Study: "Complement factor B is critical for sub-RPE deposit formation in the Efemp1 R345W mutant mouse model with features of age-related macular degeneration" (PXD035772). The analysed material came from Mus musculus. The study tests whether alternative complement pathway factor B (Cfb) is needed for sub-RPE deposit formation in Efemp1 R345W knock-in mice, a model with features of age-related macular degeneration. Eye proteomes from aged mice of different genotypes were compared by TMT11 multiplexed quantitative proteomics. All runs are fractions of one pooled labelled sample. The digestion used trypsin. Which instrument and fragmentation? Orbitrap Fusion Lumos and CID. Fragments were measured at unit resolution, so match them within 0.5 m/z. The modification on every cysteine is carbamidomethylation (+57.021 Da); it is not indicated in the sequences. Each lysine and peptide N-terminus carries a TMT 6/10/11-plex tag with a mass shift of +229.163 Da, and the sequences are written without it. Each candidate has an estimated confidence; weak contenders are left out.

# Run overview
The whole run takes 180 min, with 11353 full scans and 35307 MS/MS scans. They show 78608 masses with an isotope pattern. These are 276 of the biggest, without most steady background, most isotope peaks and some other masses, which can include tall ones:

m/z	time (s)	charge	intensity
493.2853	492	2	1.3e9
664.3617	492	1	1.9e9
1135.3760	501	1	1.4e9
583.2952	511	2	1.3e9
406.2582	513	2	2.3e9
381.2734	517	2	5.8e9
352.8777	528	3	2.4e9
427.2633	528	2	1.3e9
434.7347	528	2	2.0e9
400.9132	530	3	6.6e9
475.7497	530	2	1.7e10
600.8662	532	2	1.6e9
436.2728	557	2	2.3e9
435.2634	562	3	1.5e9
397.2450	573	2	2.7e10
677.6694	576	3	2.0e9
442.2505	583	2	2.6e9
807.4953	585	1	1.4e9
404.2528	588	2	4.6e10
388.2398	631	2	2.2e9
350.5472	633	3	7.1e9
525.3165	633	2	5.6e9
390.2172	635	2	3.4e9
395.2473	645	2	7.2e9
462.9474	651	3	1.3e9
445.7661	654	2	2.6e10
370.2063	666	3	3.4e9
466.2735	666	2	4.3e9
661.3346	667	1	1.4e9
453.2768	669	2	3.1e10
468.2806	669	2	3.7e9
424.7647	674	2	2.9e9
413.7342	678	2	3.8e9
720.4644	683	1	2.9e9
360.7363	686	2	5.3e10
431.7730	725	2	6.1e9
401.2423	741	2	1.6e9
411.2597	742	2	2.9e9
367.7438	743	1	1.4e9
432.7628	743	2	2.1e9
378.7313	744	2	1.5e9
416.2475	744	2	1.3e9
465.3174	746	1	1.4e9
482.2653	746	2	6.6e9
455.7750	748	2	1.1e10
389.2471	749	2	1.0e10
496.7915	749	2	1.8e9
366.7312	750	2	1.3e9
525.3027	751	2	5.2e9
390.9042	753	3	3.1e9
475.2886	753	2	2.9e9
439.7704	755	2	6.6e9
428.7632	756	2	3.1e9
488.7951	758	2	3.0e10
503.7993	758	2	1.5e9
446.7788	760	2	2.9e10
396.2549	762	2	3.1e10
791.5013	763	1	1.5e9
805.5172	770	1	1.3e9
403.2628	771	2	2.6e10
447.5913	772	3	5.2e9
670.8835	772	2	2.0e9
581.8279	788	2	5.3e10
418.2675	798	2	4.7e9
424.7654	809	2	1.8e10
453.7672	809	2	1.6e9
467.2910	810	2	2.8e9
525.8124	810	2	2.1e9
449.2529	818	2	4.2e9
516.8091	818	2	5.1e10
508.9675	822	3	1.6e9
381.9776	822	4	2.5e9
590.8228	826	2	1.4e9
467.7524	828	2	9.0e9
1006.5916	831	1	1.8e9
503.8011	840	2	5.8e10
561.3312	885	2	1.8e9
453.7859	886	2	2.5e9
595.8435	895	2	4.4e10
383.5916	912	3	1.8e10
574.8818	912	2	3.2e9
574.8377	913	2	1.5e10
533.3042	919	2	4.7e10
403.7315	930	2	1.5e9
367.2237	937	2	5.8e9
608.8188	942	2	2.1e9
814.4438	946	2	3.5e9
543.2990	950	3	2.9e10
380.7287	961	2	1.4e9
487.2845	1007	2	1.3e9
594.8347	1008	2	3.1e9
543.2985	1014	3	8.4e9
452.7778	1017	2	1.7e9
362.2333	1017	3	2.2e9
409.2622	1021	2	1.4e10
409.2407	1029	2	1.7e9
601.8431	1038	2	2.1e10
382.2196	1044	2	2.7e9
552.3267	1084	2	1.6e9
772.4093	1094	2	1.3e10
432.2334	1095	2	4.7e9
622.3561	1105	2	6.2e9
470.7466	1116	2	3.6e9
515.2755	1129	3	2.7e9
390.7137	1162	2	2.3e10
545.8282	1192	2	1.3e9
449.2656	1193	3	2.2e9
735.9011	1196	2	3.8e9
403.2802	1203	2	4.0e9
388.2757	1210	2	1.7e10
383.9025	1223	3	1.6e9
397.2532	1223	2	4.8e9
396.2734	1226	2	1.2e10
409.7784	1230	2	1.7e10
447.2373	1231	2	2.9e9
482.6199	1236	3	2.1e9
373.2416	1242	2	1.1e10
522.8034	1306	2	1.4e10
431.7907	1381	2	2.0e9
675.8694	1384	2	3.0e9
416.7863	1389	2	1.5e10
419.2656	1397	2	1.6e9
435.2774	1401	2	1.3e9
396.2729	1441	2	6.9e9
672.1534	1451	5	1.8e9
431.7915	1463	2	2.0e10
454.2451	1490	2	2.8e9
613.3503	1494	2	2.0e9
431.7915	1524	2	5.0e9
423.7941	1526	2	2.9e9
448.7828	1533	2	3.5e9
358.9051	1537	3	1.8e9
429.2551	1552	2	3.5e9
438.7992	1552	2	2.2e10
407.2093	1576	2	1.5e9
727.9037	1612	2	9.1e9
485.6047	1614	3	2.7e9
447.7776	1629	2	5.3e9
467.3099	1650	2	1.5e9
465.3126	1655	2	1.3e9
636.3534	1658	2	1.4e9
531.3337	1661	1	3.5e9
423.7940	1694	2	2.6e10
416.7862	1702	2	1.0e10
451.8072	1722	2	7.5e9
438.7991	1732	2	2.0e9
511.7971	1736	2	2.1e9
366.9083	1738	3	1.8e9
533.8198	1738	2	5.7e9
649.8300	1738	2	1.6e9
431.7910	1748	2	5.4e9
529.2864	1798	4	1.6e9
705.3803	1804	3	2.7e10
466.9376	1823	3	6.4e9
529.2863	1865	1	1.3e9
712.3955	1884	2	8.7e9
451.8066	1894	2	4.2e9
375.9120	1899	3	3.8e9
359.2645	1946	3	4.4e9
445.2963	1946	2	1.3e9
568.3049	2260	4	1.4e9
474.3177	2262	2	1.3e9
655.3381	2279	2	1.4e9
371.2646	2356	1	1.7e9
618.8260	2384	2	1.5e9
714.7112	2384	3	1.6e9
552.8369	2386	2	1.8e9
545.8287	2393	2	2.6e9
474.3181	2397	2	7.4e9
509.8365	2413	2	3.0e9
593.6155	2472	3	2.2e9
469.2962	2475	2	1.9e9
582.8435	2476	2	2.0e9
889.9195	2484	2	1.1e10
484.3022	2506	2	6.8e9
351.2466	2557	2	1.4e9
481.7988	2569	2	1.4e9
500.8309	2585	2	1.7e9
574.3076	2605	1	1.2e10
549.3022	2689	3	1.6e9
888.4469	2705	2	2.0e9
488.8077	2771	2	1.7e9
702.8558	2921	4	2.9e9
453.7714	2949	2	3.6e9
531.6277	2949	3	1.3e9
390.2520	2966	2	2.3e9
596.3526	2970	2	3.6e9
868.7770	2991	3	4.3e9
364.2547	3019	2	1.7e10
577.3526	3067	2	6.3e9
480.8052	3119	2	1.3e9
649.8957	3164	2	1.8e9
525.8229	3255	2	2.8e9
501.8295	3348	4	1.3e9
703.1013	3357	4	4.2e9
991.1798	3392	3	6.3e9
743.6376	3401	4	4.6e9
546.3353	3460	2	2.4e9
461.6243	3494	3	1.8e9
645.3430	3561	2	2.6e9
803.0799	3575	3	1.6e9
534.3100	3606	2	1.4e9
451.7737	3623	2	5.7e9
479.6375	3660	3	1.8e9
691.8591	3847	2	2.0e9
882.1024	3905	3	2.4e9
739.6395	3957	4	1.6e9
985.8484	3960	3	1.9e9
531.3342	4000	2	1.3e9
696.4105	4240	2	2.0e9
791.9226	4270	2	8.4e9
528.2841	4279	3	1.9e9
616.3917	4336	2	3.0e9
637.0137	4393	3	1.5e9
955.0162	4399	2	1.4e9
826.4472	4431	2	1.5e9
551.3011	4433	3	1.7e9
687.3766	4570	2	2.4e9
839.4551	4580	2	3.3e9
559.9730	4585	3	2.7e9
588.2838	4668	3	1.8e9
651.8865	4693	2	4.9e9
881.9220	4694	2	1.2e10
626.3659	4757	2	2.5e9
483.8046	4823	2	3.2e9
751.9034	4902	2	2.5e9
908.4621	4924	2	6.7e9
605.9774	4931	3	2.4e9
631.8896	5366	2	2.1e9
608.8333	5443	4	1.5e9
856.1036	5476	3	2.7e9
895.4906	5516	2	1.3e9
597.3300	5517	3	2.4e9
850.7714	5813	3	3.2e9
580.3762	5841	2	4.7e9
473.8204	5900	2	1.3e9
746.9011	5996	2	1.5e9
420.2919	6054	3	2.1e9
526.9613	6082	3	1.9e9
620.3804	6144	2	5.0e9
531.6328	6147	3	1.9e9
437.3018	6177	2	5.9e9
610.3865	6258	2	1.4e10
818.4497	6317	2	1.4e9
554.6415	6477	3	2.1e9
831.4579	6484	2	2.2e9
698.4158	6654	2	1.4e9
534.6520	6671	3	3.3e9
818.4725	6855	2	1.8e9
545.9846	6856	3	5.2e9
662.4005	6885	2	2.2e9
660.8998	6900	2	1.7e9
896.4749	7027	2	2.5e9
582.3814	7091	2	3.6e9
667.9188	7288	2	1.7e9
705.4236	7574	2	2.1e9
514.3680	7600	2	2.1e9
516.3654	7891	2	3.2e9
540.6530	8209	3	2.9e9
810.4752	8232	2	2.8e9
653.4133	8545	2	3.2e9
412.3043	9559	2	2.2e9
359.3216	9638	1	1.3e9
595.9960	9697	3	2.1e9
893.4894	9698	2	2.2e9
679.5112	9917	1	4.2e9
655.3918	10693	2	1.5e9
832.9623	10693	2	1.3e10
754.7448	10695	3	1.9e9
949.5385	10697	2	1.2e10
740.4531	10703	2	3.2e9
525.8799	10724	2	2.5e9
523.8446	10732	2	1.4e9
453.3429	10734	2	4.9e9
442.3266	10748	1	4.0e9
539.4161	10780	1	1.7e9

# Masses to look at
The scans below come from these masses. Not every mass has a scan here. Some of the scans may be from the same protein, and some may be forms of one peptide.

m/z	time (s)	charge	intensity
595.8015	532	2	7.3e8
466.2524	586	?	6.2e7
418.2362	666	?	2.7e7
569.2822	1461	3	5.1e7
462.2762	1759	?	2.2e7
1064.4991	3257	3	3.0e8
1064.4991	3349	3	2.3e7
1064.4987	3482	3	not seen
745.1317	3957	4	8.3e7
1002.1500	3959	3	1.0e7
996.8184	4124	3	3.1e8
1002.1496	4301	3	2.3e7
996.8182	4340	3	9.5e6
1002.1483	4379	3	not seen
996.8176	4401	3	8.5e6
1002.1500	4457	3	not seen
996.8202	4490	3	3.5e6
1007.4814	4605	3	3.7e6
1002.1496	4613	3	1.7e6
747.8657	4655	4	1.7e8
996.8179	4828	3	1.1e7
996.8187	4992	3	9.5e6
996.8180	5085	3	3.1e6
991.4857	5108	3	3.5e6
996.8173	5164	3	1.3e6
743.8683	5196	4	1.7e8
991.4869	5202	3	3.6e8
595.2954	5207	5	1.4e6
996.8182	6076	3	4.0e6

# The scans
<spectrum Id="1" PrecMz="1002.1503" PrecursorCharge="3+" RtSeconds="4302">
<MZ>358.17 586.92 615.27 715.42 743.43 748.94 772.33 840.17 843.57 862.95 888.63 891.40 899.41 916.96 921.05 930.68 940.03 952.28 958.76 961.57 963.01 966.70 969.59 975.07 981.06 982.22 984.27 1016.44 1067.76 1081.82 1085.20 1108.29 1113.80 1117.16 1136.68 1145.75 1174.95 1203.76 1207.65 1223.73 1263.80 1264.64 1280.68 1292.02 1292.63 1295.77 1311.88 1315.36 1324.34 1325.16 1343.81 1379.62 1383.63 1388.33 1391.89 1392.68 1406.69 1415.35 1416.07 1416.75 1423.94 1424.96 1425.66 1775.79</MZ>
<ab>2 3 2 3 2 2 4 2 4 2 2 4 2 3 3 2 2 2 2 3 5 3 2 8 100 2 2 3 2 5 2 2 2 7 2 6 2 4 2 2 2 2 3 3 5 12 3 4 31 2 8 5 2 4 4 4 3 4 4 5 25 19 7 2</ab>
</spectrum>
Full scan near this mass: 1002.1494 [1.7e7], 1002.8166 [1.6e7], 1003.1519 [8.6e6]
Explained peaks:
- y8, 772.33
- y9 +A, 843.57
- y13, 1223.73
- y14 +G, 1280.68
- y19, 1775.79
- y20 2+ +G, 916.96
- y26 2+, 1203.76
- y28 2+ +PS, 1295.77
- y29 2+ +G, 1324.34
- b6, 743.43
- b9 +SGE, 1016.44
- b10 2+ +R, 586.92
- b17 2+, 891.40
- b21 2+, 1081.82
- b22 2+ +A, 1117.16
- b23 2+ +G, 1145.75
- b27 2+, 1343.81
- b23-H2O 2+, 1136.68
- b29-H2O 2+, 1406.69
Possible sequences:
1. QGPSGSSGERGPP(+15.99)GPMGPP(+15.99)GLAGPP(+15.99)GESGR 60%
From: Collagen alpha-1(I) chain (Col1a1, P11087), if the peptide is right

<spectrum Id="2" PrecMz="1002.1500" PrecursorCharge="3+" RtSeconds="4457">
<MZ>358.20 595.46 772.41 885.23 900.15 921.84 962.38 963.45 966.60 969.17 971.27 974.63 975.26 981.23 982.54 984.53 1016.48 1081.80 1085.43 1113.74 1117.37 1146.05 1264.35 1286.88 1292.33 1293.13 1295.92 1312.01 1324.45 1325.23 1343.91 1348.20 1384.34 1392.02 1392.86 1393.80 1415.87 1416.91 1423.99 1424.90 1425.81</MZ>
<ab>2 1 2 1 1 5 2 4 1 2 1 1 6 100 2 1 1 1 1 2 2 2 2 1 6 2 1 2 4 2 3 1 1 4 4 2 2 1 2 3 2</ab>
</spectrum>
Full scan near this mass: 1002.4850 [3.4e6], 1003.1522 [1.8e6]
Explained peaks: none made
Possible sequences: none found

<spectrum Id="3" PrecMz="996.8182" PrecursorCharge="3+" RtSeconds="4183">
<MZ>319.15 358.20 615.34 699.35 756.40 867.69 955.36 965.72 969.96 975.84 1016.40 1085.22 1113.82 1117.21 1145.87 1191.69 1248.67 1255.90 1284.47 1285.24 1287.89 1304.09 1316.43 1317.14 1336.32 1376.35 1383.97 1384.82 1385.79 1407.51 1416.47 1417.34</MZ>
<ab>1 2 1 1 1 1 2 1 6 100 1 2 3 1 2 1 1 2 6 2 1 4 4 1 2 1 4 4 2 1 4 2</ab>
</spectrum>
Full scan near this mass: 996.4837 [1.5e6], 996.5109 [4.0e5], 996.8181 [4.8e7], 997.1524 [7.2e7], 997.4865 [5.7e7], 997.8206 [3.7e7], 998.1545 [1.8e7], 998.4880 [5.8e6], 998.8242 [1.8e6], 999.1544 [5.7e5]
Explained peaks:
- y29 2+, 1316.43
Possible sequences:
1. QGPSGSSGERGPP(+15.99)GPM(+15.99)GPPGLAGPPGESGR 15%
2. QGPSGSSGERGP(+15.99)P(+15.99)GPMGPPGLAGPPGESGR 5%
3. QGPSGSSGERGPP(+15.99)GP(+15.99)MGPPGLAGPPGESGR 5%
Same sequence; the site is what is uncertain.
From: Collagen alpha-1(I) chain (Col1a1, P11087), if the peptide is right

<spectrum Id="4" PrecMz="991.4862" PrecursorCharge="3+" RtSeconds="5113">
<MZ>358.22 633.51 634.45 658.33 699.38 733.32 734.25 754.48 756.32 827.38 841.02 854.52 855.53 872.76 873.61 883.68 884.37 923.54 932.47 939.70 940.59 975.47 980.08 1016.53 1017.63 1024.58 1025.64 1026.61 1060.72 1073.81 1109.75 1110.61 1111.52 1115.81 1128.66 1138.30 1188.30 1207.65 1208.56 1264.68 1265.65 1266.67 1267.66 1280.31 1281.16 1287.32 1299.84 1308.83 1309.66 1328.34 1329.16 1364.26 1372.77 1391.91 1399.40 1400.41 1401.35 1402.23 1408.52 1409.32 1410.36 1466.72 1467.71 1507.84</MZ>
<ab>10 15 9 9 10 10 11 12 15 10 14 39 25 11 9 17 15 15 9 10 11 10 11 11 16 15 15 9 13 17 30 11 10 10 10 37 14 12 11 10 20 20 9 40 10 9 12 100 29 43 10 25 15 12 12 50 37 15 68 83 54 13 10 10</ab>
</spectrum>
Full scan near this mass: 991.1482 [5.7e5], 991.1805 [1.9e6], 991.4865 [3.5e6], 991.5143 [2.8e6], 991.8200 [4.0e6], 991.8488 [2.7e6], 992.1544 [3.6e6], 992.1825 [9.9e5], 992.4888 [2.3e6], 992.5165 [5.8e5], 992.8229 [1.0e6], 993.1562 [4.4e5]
Explained peaks:
- y7, 699.38
- y8 +G, 756.32
- y9 +A, 827.38
- y10 +L, 940.59
- y13 +PP(+15.99)G, 1207.65
- y14 +G, 1264.68
- y24 2+, 1115.81
- b1 +Q, 358.22
- b9, 1016.53
- b17 2+, 883.68
- b21 2+, 1073.81
- b23-H2O 2+, 1128.66
- y19 2+ or y29 3+, 872.76
- y13 M+1, 1208.56
Possible sequences:
1. QGPSGSSGERGPPGPMGPP(+15.99)GLAGPPGESGR 35%
From: Collagen alpha-1(I) chain (Col1a1, P11087), if the peptide is right

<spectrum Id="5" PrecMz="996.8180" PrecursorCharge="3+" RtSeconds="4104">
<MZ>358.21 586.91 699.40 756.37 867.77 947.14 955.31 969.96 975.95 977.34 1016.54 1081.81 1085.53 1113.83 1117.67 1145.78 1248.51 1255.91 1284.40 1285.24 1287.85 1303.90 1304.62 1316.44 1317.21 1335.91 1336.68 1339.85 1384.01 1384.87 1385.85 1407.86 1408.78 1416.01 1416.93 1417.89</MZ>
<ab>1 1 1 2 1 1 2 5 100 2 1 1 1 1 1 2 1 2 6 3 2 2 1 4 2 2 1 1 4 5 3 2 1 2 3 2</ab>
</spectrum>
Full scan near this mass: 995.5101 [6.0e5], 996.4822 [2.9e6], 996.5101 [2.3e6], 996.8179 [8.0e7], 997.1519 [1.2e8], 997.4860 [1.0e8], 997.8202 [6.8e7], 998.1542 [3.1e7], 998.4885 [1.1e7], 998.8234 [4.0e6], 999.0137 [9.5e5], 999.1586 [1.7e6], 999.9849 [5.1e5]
Explained peaks: none made
Possible sequences: none found

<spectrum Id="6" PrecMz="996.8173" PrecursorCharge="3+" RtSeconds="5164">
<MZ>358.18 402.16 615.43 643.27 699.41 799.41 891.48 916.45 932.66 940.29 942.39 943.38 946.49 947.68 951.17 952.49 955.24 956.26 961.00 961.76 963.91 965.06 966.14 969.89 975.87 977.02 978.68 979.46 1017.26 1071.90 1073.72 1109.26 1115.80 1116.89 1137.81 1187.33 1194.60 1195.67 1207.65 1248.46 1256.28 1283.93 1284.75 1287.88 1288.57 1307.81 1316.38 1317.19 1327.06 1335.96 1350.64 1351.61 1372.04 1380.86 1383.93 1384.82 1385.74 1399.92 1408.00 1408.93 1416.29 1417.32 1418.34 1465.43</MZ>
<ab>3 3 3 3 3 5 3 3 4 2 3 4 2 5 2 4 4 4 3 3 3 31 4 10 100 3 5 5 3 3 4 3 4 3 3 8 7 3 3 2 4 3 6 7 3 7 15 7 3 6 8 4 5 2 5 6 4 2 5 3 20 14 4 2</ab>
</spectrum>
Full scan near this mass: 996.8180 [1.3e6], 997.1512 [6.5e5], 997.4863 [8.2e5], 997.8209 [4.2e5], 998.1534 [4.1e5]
Explained peaks: none made
Possible sequences: no peptide assigned

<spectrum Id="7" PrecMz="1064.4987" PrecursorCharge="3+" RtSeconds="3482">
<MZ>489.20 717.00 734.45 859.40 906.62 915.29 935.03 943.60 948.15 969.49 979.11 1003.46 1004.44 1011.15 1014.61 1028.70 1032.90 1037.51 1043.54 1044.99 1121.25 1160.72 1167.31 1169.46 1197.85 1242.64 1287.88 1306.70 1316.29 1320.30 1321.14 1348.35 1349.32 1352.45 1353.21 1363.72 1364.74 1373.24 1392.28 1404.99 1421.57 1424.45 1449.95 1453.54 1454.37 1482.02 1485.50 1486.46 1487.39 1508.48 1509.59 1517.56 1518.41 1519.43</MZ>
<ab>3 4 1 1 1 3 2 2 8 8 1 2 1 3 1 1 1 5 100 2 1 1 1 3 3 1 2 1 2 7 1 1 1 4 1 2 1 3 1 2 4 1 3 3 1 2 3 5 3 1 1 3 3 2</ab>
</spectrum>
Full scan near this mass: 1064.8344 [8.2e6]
Explained peaks:
- y5, 489.20
- y15 2+, 717.00
- y26 2+, 1197.85
- y31 2+, 1453.54
- y31 3+, 969.49
- b26 2+, 1287.88
- b27 2+ +E, 1352.45
- a9, 1037.51
Possible sequences:
1. GPP(+15.99)GPM(+15.99)GPP(+15.99)GLAGPP(+15.99)GESGREGSP(+15.99)GAEGSP(+15.99)GR 30%
From: Collagen alpha-1(I) chain (Col1a1, P11087), if the peptide is right

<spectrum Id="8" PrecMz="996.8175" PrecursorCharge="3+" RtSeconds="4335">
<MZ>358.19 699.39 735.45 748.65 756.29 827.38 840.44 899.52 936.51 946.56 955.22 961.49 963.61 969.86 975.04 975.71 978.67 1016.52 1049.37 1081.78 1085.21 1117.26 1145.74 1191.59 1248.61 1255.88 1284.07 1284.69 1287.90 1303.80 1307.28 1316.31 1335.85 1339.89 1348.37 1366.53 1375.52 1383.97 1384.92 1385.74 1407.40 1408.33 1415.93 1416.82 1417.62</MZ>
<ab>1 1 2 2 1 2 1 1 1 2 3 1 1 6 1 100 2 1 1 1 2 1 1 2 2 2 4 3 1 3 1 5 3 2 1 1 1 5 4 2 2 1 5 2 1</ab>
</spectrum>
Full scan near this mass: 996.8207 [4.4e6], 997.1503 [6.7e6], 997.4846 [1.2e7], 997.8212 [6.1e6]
Explained peaks:
- y29 2+, 1316.31
- b27 2+, 1335.85
Possible sequences:
1. QGPSGSSGERGPP(+15.99)GPM(+15.99)GPPGLAGPPGESGR 20%
2. QGPSGSSGERGPP(+15.99)GP(+15.99)MGPPGLAGPPGESGR 10%
Same sequence; the site is what is uncertain.
From: Collagen alpha-1(I) chain (Col1a1, P11087), if the peptide is right

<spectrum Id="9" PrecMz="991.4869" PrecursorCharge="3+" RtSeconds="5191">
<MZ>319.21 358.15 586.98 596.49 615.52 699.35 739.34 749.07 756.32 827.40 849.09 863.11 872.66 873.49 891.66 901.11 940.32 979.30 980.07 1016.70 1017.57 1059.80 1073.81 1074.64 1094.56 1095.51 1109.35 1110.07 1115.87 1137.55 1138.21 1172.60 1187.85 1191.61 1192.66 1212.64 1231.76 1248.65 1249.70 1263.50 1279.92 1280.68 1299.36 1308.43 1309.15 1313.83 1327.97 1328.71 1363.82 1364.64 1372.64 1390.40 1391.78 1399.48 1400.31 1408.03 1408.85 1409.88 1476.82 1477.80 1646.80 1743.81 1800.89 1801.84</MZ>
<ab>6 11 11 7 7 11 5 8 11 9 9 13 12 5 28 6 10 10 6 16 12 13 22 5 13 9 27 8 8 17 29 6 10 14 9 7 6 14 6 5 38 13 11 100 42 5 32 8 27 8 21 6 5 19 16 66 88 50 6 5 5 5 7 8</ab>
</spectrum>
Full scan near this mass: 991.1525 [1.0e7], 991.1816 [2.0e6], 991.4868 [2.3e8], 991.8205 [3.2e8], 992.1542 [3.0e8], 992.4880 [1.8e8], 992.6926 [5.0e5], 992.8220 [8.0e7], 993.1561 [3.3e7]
Explained peaks:
- y3 +SGR, 319.21
- y7, 699.35
- y8 +G, 756.32
- y9 +A, 827.40
- y12 +PGL, 1094.56
- y13 +P, 1191.61
- y13 2+, 596.49
- y14 +G, 1248.65
- y18, 1646.80
- y19 +P, 1743.81
- y20 +G, 1800.89
- y20 2+, 901.11
- y24 2+, 1115.87
- y26 2+ +GS, 1187.85
- y28 2+ +PS, 1279.92
- y29 2+ +G, 1308.43
- b1 +Q, 358.15
- b10, 1172.60
- b10 2+, 586.98
- b11 2+ +G, 615.52
- b16 2+, 863.11
- b17 2+ +G, 891.66
- b21 2+, 1073.81
- b22 2+ +A, 1109.35
- b23 2+ +G, 1137.55
- b26 2+ +PPG, 1263.50
- b27 2+ +E, 1327.97
- b29 2+ +SG, 1399.48
- y8-NH3, 739.34
- y29-H2O 2+, 1299.36
- b11-NH3, 1212.64
- y19 2+ or y29 3+, 872.66
- y10 or b18 2+, 940.32
- b9 or b20 2+, 1016.70
- y12 M+1, 1095.51
- y13 M+1, 1192.66
- y14 M+1, 1249.70
- y20 M+1, 1801.84
Possible sequences:
1. QGPSGSSGERGPPGPM(+15.99)GPPGLAGPPGESGR 98%
From: Collagen alpha-1(I) chain (Col1a1, P11087)

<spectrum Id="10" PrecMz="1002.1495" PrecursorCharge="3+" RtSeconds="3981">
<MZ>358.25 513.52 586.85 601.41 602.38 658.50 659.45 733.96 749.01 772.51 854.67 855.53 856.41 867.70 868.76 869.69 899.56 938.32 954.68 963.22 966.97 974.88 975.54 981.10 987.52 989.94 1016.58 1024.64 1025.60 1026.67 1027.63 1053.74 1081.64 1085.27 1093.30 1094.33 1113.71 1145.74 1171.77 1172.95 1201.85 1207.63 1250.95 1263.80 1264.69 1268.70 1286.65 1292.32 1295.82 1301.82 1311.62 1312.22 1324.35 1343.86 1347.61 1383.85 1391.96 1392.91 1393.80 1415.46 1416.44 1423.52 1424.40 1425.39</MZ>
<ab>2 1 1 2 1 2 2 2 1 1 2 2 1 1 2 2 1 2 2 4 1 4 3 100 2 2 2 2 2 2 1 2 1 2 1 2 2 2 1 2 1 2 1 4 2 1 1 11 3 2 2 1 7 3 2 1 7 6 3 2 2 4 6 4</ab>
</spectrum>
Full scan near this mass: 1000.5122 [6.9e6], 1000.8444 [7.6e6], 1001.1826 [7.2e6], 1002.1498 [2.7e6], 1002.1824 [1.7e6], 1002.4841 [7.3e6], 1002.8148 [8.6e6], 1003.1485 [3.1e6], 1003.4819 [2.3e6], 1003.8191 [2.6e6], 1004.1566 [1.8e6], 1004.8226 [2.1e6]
Explained peaks: none made
Possible sequences: not identified

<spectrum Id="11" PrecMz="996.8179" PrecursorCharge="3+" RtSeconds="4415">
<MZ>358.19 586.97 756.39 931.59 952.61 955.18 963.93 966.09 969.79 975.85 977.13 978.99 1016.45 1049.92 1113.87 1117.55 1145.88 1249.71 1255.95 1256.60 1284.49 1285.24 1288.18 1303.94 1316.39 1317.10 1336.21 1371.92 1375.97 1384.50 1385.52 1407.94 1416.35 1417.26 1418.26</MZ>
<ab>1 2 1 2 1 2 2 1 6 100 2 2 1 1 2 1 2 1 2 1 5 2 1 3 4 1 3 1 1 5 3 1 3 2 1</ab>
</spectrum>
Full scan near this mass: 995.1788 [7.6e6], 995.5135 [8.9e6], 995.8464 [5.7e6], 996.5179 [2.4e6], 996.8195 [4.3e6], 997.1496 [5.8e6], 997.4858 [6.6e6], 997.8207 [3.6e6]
Explained peaks: none made
Possible sequences: no reliable match

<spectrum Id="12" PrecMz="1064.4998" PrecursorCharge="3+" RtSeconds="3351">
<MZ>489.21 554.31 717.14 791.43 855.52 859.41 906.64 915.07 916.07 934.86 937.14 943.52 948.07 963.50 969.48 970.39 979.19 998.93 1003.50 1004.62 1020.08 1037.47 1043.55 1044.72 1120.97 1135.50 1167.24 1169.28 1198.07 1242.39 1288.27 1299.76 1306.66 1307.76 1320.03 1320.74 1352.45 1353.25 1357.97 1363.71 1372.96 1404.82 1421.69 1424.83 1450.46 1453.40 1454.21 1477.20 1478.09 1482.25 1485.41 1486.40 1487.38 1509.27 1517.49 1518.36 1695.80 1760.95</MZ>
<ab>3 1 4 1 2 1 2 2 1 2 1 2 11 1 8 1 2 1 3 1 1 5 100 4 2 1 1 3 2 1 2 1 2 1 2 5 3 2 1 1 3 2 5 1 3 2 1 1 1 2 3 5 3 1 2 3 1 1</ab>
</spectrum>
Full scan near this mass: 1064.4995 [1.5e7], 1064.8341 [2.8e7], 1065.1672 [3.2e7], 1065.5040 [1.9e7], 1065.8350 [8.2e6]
Explained peaks:
- y5, 489.21
- y11, 1003.50
- y15 2+, 717.14
- y25 2+, 1169.28
- y28 2+ +PM(+15.99)G, 1320.03
- y31 2+ +PP(+15.99)G, 1453.40
- y31 3+, 969.48
- b27 2+, 1352.45
- a9, 1037.47
- y11 M+1, 1004.62
Possible sequences:
1. GPP(+15.99)GPM(+15.99)GPP(+15.99)GLAGPP(+15.99)GESGREGSP(+15.99)GAEGSP(+15.99)GR 35%
From: Collagen alpha-1(I) chain (Col1a1, P11087), if the peptide is right

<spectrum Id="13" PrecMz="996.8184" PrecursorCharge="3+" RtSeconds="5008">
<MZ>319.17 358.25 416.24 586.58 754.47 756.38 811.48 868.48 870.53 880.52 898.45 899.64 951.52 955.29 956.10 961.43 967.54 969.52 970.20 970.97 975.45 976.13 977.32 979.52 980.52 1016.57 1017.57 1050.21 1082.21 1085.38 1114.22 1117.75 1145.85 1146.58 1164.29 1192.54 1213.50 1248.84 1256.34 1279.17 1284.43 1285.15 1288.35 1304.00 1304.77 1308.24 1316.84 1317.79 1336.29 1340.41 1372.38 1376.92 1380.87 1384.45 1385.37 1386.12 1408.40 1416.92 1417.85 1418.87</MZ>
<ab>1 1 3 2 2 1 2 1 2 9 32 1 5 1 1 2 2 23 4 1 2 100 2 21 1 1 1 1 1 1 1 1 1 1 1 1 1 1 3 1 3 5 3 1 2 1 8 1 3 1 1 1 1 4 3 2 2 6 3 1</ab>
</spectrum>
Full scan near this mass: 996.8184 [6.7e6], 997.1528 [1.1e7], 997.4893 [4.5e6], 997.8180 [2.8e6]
Explained peaks: none made
Possible sequences: none found

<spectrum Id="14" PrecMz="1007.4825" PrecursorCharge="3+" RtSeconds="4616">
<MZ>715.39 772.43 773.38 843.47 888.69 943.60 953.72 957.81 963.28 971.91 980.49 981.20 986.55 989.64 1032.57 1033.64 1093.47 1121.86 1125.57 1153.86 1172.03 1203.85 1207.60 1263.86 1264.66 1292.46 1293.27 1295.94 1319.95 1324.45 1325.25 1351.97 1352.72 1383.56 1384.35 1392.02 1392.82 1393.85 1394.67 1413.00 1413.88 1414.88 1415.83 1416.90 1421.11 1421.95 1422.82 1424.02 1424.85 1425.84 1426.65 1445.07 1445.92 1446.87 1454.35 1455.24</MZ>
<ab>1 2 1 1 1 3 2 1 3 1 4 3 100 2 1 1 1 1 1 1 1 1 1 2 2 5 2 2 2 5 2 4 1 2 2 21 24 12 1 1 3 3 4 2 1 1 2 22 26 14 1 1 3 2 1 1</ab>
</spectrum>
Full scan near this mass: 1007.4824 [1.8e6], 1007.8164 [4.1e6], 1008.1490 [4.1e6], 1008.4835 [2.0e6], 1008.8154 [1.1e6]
Explained peaks: none made
Possible sequences: no confident match

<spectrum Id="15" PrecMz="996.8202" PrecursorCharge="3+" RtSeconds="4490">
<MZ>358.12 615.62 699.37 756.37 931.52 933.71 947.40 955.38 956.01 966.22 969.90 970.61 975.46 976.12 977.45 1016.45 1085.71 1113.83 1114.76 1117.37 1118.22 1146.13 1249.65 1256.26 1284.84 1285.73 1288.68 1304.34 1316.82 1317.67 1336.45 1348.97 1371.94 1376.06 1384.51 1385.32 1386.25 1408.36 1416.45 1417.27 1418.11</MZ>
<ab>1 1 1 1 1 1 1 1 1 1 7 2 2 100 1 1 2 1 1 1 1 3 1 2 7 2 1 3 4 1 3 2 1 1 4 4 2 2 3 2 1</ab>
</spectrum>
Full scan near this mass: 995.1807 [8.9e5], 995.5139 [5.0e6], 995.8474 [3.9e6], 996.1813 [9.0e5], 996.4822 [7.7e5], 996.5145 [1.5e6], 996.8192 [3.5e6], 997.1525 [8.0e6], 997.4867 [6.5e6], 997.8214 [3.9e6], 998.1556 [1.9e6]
Explained peaks: none made
Possible sequences: unknown

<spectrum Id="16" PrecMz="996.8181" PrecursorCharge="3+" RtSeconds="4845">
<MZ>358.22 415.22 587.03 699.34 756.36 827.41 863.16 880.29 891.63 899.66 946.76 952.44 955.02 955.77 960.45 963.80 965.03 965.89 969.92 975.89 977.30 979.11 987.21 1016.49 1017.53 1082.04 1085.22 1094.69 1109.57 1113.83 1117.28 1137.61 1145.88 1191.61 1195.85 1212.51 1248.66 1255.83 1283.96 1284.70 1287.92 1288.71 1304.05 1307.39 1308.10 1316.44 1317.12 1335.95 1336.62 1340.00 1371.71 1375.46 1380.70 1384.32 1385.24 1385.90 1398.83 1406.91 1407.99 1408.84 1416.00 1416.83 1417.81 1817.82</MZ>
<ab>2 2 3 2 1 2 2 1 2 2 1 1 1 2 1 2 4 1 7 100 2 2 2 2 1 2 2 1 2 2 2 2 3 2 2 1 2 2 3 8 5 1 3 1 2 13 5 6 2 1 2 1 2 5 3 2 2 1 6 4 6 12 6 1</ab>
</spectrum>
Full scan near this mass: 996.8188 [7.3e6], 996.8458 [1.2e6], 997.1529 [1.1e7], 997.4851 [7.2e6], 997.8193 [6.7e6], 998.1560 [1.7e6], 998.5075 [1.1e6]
Explained peaks:
- y28 2+, 1287.92
- y29 2+ +G, 1316.44
- b9, 1016.49
- b10 2+ +R, 587.03
- b22 2+, 1117.28
- b23 2+ +G, 1145.88
- b27 2+, 1335.95
- b29 2+ +SG, 1407.99
- b9 M+1, 1017.53
Possible sequences:
1. QGPSGSSGERGPP(+15.99)GPM(+15.99)GPPGLAGPPGESGR 20%
2. QGPSGSSGERGP(+15.99)P(+15.99)GPMGPPGLAGPPGESGR 5%
3. QGPSGSSGERGPP(+15.99)GP(+15.99)MGPPGLAGPPGESGR 5%
Same sequence; the site is what is uncertain.
From: Collagen alpha-1(I) chain (Col1a1, P11087), if the peptide is right

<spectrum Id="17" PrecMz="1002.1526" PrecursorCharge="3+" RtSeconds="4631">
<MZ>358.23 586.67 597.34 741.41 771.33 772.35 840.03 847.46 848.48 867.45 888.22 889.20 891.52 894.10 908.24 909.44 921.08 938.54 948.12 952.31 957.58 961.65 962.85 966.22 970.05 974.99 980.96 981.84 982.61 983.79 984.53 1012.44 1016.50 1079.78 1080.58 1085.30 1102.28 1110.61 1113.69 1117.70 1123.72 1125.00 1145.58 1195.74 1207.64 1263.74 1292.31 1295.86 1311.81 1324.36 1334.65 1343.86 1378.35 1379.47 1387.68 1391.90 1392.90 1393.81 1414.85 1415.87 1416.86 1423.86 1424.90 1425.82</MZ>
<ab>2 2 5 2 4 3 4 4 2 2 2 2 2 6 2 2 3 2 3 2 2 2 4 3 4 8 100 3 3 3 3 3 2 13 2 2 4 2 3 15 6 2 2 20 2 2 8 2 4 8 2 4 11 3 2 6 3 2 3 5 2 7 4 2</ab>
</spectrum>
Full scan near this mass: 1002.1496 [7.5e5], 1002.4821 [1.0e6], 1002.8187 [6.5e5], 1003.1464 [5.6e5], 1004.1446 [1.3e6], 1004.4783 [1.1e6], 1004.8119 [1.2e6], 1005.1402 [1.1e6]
Explained peaks: none made
Possible sequences: none found

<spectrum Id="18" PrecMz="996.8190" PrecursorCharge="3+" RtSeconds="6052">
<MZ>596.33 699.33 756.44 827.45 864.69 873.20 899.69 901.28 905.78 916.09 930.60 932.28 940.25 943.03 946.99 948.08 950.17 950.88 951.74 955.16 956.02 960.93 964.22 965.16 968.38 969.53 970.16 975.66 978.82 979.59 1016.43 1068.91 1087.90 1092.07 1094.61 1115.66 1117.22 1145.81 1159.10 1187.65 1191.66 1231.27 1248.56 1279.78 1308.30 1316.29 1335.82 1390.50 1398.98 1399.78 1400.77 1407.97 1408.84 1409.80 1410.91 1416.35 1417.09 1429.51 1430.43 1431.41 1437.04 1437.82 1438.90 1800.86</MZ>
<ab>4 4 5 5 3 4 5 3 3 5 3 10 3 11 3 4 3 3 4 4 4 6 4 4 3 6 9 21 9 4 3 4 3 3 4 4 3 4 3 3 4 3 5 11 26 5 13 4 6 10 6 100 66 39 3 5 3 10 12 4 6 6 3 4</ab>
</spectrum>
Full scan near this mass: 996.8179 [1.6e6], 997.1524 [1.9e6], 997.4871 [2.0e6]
Explained peaks:
- y7, 699.33
- y8 +G, 756.44
- y9 +A, 827.45
- y12 +PGL, 1094.61
- y13 +P, 1191.66
- y13 2+, 596.33
- y14 +G, 1248.56
- y20, 1800.86
- y21 2+ +R, 978.82
- y24 2+ +SGE, 1115.66
- y25 2+ +S, 1159.10
- y26 2+ +G, 1187.65
- y27 2+ +S, 1231.27
- y29 2+ +GP(+15.99), 1316.29
- b17 2+, 899.69
- b18 2+ +P, 948.08
- b22 2+, 1117.22
- b23 2+ +G, 1145.81
- b27 2+, 1335.82
- b29 2+ +SG, 1407.97
- y21-H2O 2+, 970.16
Possible sequences:
1. QGP(+15.99)SGSSGERGPP(+15.99)GPMGPPGLAGPPGESGR 50%
2. QGP(+15.99)SGSSGERGPPGPM(+15.99)GPPGLAGPPGESGR 10%
Same sequence; the site is what is uncertain.
From: Collagen alpha-1(I) chain (Col1a1, P11087), if the peptide is right

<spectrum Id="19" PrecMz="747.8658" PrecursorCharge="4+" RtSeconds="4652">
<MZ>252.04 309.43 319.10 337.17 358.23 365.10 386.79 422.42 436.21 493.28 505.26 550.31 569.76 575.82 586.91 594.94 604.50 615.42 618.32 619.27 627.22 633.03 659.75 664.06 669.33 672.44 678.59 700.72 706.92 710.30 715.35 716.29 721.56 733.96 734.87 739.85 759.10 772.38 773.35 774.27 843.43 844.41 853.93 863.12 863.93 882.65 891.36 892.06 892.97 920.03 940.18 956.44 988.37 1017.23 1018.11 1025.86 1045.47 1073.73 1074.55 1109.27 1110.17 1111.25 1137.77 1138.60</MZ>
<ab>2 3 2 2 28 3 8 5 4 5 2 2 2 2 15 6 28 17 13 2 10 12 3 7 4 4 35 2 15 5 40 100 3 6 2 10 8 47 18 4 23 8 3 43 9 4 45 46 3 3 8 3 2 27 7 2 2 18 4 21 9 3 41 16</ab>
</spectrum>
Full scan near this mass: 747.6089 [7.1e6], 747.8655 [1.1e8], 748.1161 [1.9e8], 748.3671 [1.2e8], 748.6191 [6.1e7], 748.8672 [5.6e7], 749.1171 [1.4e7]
Compared with scan 9, the neutral mass is about 16.00 Da heavier. Recurring here: scan 9's b10 2+, b11 2+, b16 2+, b17 2+, b21 2+, b22 2+, b23 2+ and y3. Shifted by that mass, divided by the ion's charge: that scan's y7 to 715.35, y8 to 772.38, y9 to 843.43, y13 2+ to 604.50.
Explained peaks:
- y3 +SGR, 319.10
- y5 +GE, 505.26
- y6 +P(+15.99), 618.32
- y7 +P, 715.35
- y8 +G, 772.38
- y8 2+, 386.79
- y9 +A, 843.43
- y10 +L, 956.44
- y13 2+ +PPG, 604.50
- y14 2+ +G, 633.03
- b1 +Q, 358.23
- b10 2+, 586.91
- b11 2+ +G, 615.42
- b16 2+, 863.12
- b17 2+ +G, 891.36
- b18 2+ +P, 940.18
- b20 2+ +PG, 1017.23
- b21 2+ +L, 1073.73
- b22 2+ +A, 1109.27
- b23 2+ +G, 1137.77
- b16-H2O 2+, 853.93
- y6 M+1, 619.27
- y8 M+1, 773.35
- y9 M+1, 844.41
Possible sequences:
1. QGPSGSSGERGPP(+15.99)GPMGPPGLAGPP(+15.99)GESGR 55%
2. QGPSGSSGERGPPGPM(+15.99)GPPGLAGPP(+15.99)GESGR 5%
Same sequence; the site is what is uncertain.
From: Collagen alpha-1(I) chain (Col1a1, P11087), if the peptide is right

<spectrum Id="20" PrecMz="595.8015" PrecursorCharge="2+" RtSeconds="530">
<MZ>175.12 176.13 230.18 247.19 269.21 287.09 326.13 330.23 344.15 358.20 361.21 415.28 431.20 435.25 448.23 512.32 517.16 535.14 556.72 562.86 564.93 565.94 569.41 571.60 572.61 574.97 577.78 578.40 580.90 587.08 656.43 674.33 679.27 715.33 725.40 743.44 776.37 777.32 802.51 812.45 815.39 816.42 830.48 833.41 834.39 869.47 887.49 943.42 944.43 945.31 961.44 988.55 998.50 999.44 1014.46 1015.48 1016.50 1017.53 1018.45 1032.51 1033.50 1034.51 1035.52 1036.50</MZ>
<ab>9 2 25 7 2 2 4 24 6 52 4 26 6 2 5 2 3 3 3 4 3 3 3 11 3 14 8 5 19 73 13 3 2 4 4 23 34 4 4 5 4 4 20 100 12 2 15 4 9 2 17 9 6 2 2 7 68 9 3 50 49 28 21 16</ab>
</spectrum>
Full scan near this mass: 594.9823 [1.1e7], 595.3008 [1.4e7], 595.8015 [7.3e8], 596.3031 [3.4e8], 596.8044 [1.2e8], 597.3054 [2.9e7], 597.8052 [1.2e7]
Explained peaks:
- y1 +R, 175.12
- y3 +GE, 361.21
- y4 +S, 448.23
- y7 +SGS, 679.27
- y8 +P, 776.37
- y9 +G, 833.41
- b1 +Q, 358.20
- b2 +G, 415.28
- b3 +P, 512.32
- b5 +SG, 656.43
- b6 +S, 743.44
- b7 +S, 830.48
- b8 +G, 887.49
- b9 +E, 1016.50
- y2-NH3, 287.09
- y3-NH3, 344.15
- y4-NH3, 431.20
- y9-H2O, 815.39
- b6-H2O, 725.40
- b7-H2O, 812.45
- b8-H2O, 869.47
- b9-H2O, 998.50
- a1, 330.23
- a7, 802.51
- a9, 988.55
- precursor-H2O 2+, 587.08
- y8 M+1, 777.32
- y9 M+1, 834.39
- b9 M+1, 1017.53
Possible sequences:
1. QGPSGSSGER 99%
From: Collagen alpha-1(I) chain (Col1a1, P11087)

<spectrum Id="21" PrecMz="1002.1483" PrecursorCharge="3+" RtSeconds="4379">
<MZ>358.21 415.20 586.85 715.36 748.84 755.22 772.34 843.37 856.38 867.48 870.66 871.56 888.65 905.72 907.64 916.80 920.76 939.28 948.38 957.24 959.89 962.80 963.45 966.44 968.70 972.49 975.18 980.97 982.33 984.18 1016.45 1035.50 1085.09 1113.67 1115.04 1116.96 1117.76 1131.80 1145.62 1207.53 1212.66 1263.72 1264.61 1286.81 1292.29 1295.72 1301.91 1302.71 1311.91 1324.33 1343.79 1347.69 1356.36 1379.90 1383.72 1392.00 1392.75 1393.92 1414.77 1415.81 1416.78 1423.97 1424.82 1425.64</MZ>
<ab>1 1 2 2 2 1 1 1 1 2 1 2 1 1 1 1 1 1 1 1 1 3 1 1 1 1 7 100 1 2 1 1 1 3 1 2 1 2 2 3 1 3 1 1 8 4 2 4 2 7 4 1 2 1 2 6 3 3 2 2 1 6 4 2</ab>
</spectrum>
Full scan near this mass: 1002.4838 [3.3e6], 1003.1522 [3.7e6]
Explained peaks:
- y13, 1207.53
- y28 2+, 1295.72
- y29 2+ +G, 1324.33
- b27 2+, 1343.79
Possible sequences:
1. QGPSGSSGERGPP(+15.99)GPM(+15.99)GPPGLAGPP(+15.99)GESGR 30%
2. QGPSGSSGERGPP(+15.99)GPMGPP(+15.99)GLAGPP(+15.99)GESGR 10%
3. QGPSGSSGERGPP(+15.99)GP(+15.99)MGPPGLAGPP(+15.99)GESGR 10%
Same sequence; the site is what is uncertain.
From: Collagen alpha-1(I) chain (Col1a1, P11087), if the peptide is right

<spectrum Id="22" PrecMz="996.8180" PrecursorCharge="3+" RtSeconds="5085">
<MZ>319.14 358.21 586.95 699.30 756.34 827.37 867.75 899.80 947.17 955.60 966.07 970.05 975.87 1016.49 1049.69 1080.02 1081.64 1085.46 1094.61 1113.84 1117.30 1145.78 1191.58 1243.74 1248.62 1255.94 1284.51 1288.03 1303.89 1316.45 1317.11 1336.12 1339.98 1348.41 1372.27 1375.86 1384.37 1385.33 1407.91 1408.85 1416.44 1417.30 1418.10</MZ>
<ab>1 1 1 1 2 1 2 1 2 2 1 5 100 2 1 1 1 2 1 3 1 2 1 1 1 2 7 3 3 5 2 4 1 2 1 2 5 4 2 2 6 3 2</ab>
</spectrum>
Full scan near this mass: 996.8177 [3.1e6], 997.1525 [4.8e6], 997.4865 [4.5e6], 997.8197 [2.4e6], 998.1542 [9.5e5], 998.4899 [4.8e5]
Explained peaks:
- y28 2+, 1288.03
- y29 2+ +G, 1316.45
- b27 2+, 1336.12
- b29 2+ +SG, 1407.91
Possible sequences:
1. QGPSGSSGERGPP(+15.99)GPM(+15.99)GPPGLAGPPGESGR 20%
2. QGPSGSSGERGP(+15.99)P(+15.99)GPMGPPGLAGPPGESGR 5%
3. QGPSGSSGERGPP(+15.99)GP(+15.99)MGPPGLAGPPGESGR 5%
Same sequence; the site is what is uncertain.
From: Collagen alpha-1(I) chain (Col1a1, P11087), if the peptide is right

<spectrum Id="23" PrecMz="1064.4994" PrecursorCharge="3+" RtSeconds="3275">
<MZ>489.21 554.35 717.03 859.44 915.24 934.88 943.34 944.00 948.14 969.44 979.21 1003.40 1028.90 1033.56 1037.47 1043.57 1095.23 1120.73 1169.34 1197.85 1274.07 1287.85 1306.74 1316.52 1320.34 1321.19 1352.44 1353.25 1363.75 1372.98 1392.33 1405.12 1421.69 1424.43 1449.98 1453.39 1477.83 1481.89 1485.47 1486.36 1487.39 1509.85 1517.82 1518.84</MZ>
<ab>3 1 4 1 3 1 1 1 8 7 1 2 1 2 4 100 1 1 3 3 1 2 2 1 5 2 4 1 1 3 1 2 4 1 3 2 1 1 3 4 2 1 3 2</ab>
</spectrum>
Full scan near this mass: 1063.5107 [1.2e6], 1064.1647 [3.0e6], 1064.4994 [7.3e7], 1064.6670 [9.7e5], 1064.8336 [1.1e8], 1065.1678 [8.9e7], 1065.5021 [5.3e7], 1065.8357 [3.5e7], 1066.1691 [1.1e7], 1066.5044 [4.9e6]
Explained peaks:
- y5, 489.21
- y15 2+, 717.03
- y25 2+, 1169.34
- y26 2+ +G, 1197.85
- y31 2+, 1453.39
- b27 2+, 1352.44
- a9, 1037.47
Possible sequences:
1. GPP(+15.99)GPM(+15.99)GPP(+15.99)GLAGPP(+15.99)GESGREGSP(+15.99)GAEGSP(+15.99)GR 20%
2. GPP(+15.99)GP(+15.99)MGPP(+15.99)GLAGPP(+15.99)GESGREGSP(+15.99)GAEGSP(+15.99)GR 10%
Same sequence; the site is what is uncertain.
From: Collagen alpha-1(I) chain (Col1a1, P11087), if the peptide is right

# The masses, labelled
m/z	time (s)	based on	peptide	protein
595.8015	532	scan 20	QGPSGSSGER	Col1a1
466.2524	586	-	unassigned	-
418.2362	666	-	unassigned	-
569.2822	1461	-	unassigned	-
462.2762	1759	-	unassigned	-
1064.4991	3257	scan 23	GPP(+15.99)GPM(+15.99)GPP(+15.99)GLAGPP(+15.99)GESGREGSP(+15.99)GAEGSP(+15.99)GR (only a guess)	Col1a1, if the peptide is right
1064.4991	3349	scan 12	GPP(+15.99)GPM(+15.99)GPP(+15.99)GLAGPP(+15.99)GESGREGSP(+15.99)GAEGSP(+15.99)GR (only a guess)	Col1a1, if the peptide is right
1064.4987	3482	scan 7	GPP(+15.99)GPM(+15.99)GPP(+15.99)GLAGPP(+15.99)GESGREGSP(+15.99)GAEGSP(+15.99)GR (only a guess)	Col1a1, if the peptide is right
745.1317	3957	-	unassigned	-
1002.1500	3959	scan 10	unassigned	-
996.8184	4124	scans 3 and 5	QGPSGSSGERGPP(+15.99)GPM(+15.99)GPPGLAGPPGESGR (only a guess)	Col1a1, if the peptide is right
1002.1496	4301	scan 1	QGPSGSSGERGPP(+15.99)GPMGPP(+15.99)GLAGPP(+15.99)GESGR (uncertain)	Col1a1, if the peptide is right
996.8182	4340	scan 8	QGPSGSSGERGPP(+15.99)GPM(+15.99)GPPGLAGPPGESGR (only a guess)	Col1a1, if the peptide is right
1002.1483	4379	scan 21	QGPSGSSGERGPP(+15.99)GPM(+15.99)GPPGLAGPP(+15.99)GESGR (only a guess)	Col1a1, if the peptide is right
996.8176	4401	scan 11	unassigned	-
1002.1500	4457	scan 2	unassigned	-
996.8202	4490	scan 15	unassigned	-
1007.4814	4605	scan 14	unassigned	-
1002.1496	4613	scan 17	unassigned	-
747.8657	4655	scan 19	QGPSGSSGERGPP(+15.99)GPMGPPGLAGPP(+15.99)GESGR (uncertain)	Col1a1, if the peptide is right
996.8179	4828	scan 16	QGPSGSSGERGPP(+15.99)GPM(+15.99)GPPGLAGPPGESGR (only a guess)	Col1a1, if the peptide is right
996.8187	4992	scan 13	unassigned	-
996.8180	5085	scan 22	QGPSGSSGERGPP(+15.99)GPM(+15.99)GPPGLAGPPGESGR (only a guess)	Col1a1, if the peptide is right
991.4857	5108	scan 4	QGPSGSSGERGPPGPMGPP(+15.99)GLAGPPGESGR (only a guess)	Col1a1, if the peptide is right
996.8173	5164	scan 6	unassigned	-
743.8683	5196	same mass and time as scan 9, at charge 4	QGPSGSSGERGPPGPM(+15.99)GPPGLAGPPGESGR	Col1a1
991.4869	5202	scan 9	QGPSGSSGERGPPGPM(+15.99)GPPGLAGPPGESGR	Col1a1
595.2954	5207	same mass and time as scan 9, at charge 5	QGPSGSSGERGPPGPM(+15.99)GPPGLAGPPGESGR	Col1a1
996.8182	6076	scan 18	QGP(+15.99)SGSSGERGPP(+15.99)GPMGPPGLAGPPGESGR (only a guess)	Col1a1, if the peptide is right

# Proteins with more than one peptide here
- Scans 9 and 20: 2 peptides of Collagen alpha-1(I) chain (Col1a1, P11087). These scans cover residues 974-1003 of its 1453 residues. Scans 1, 3, 4, 7, 8, 12, 16, 18, 19, 21, 22 and 23 may belong here too.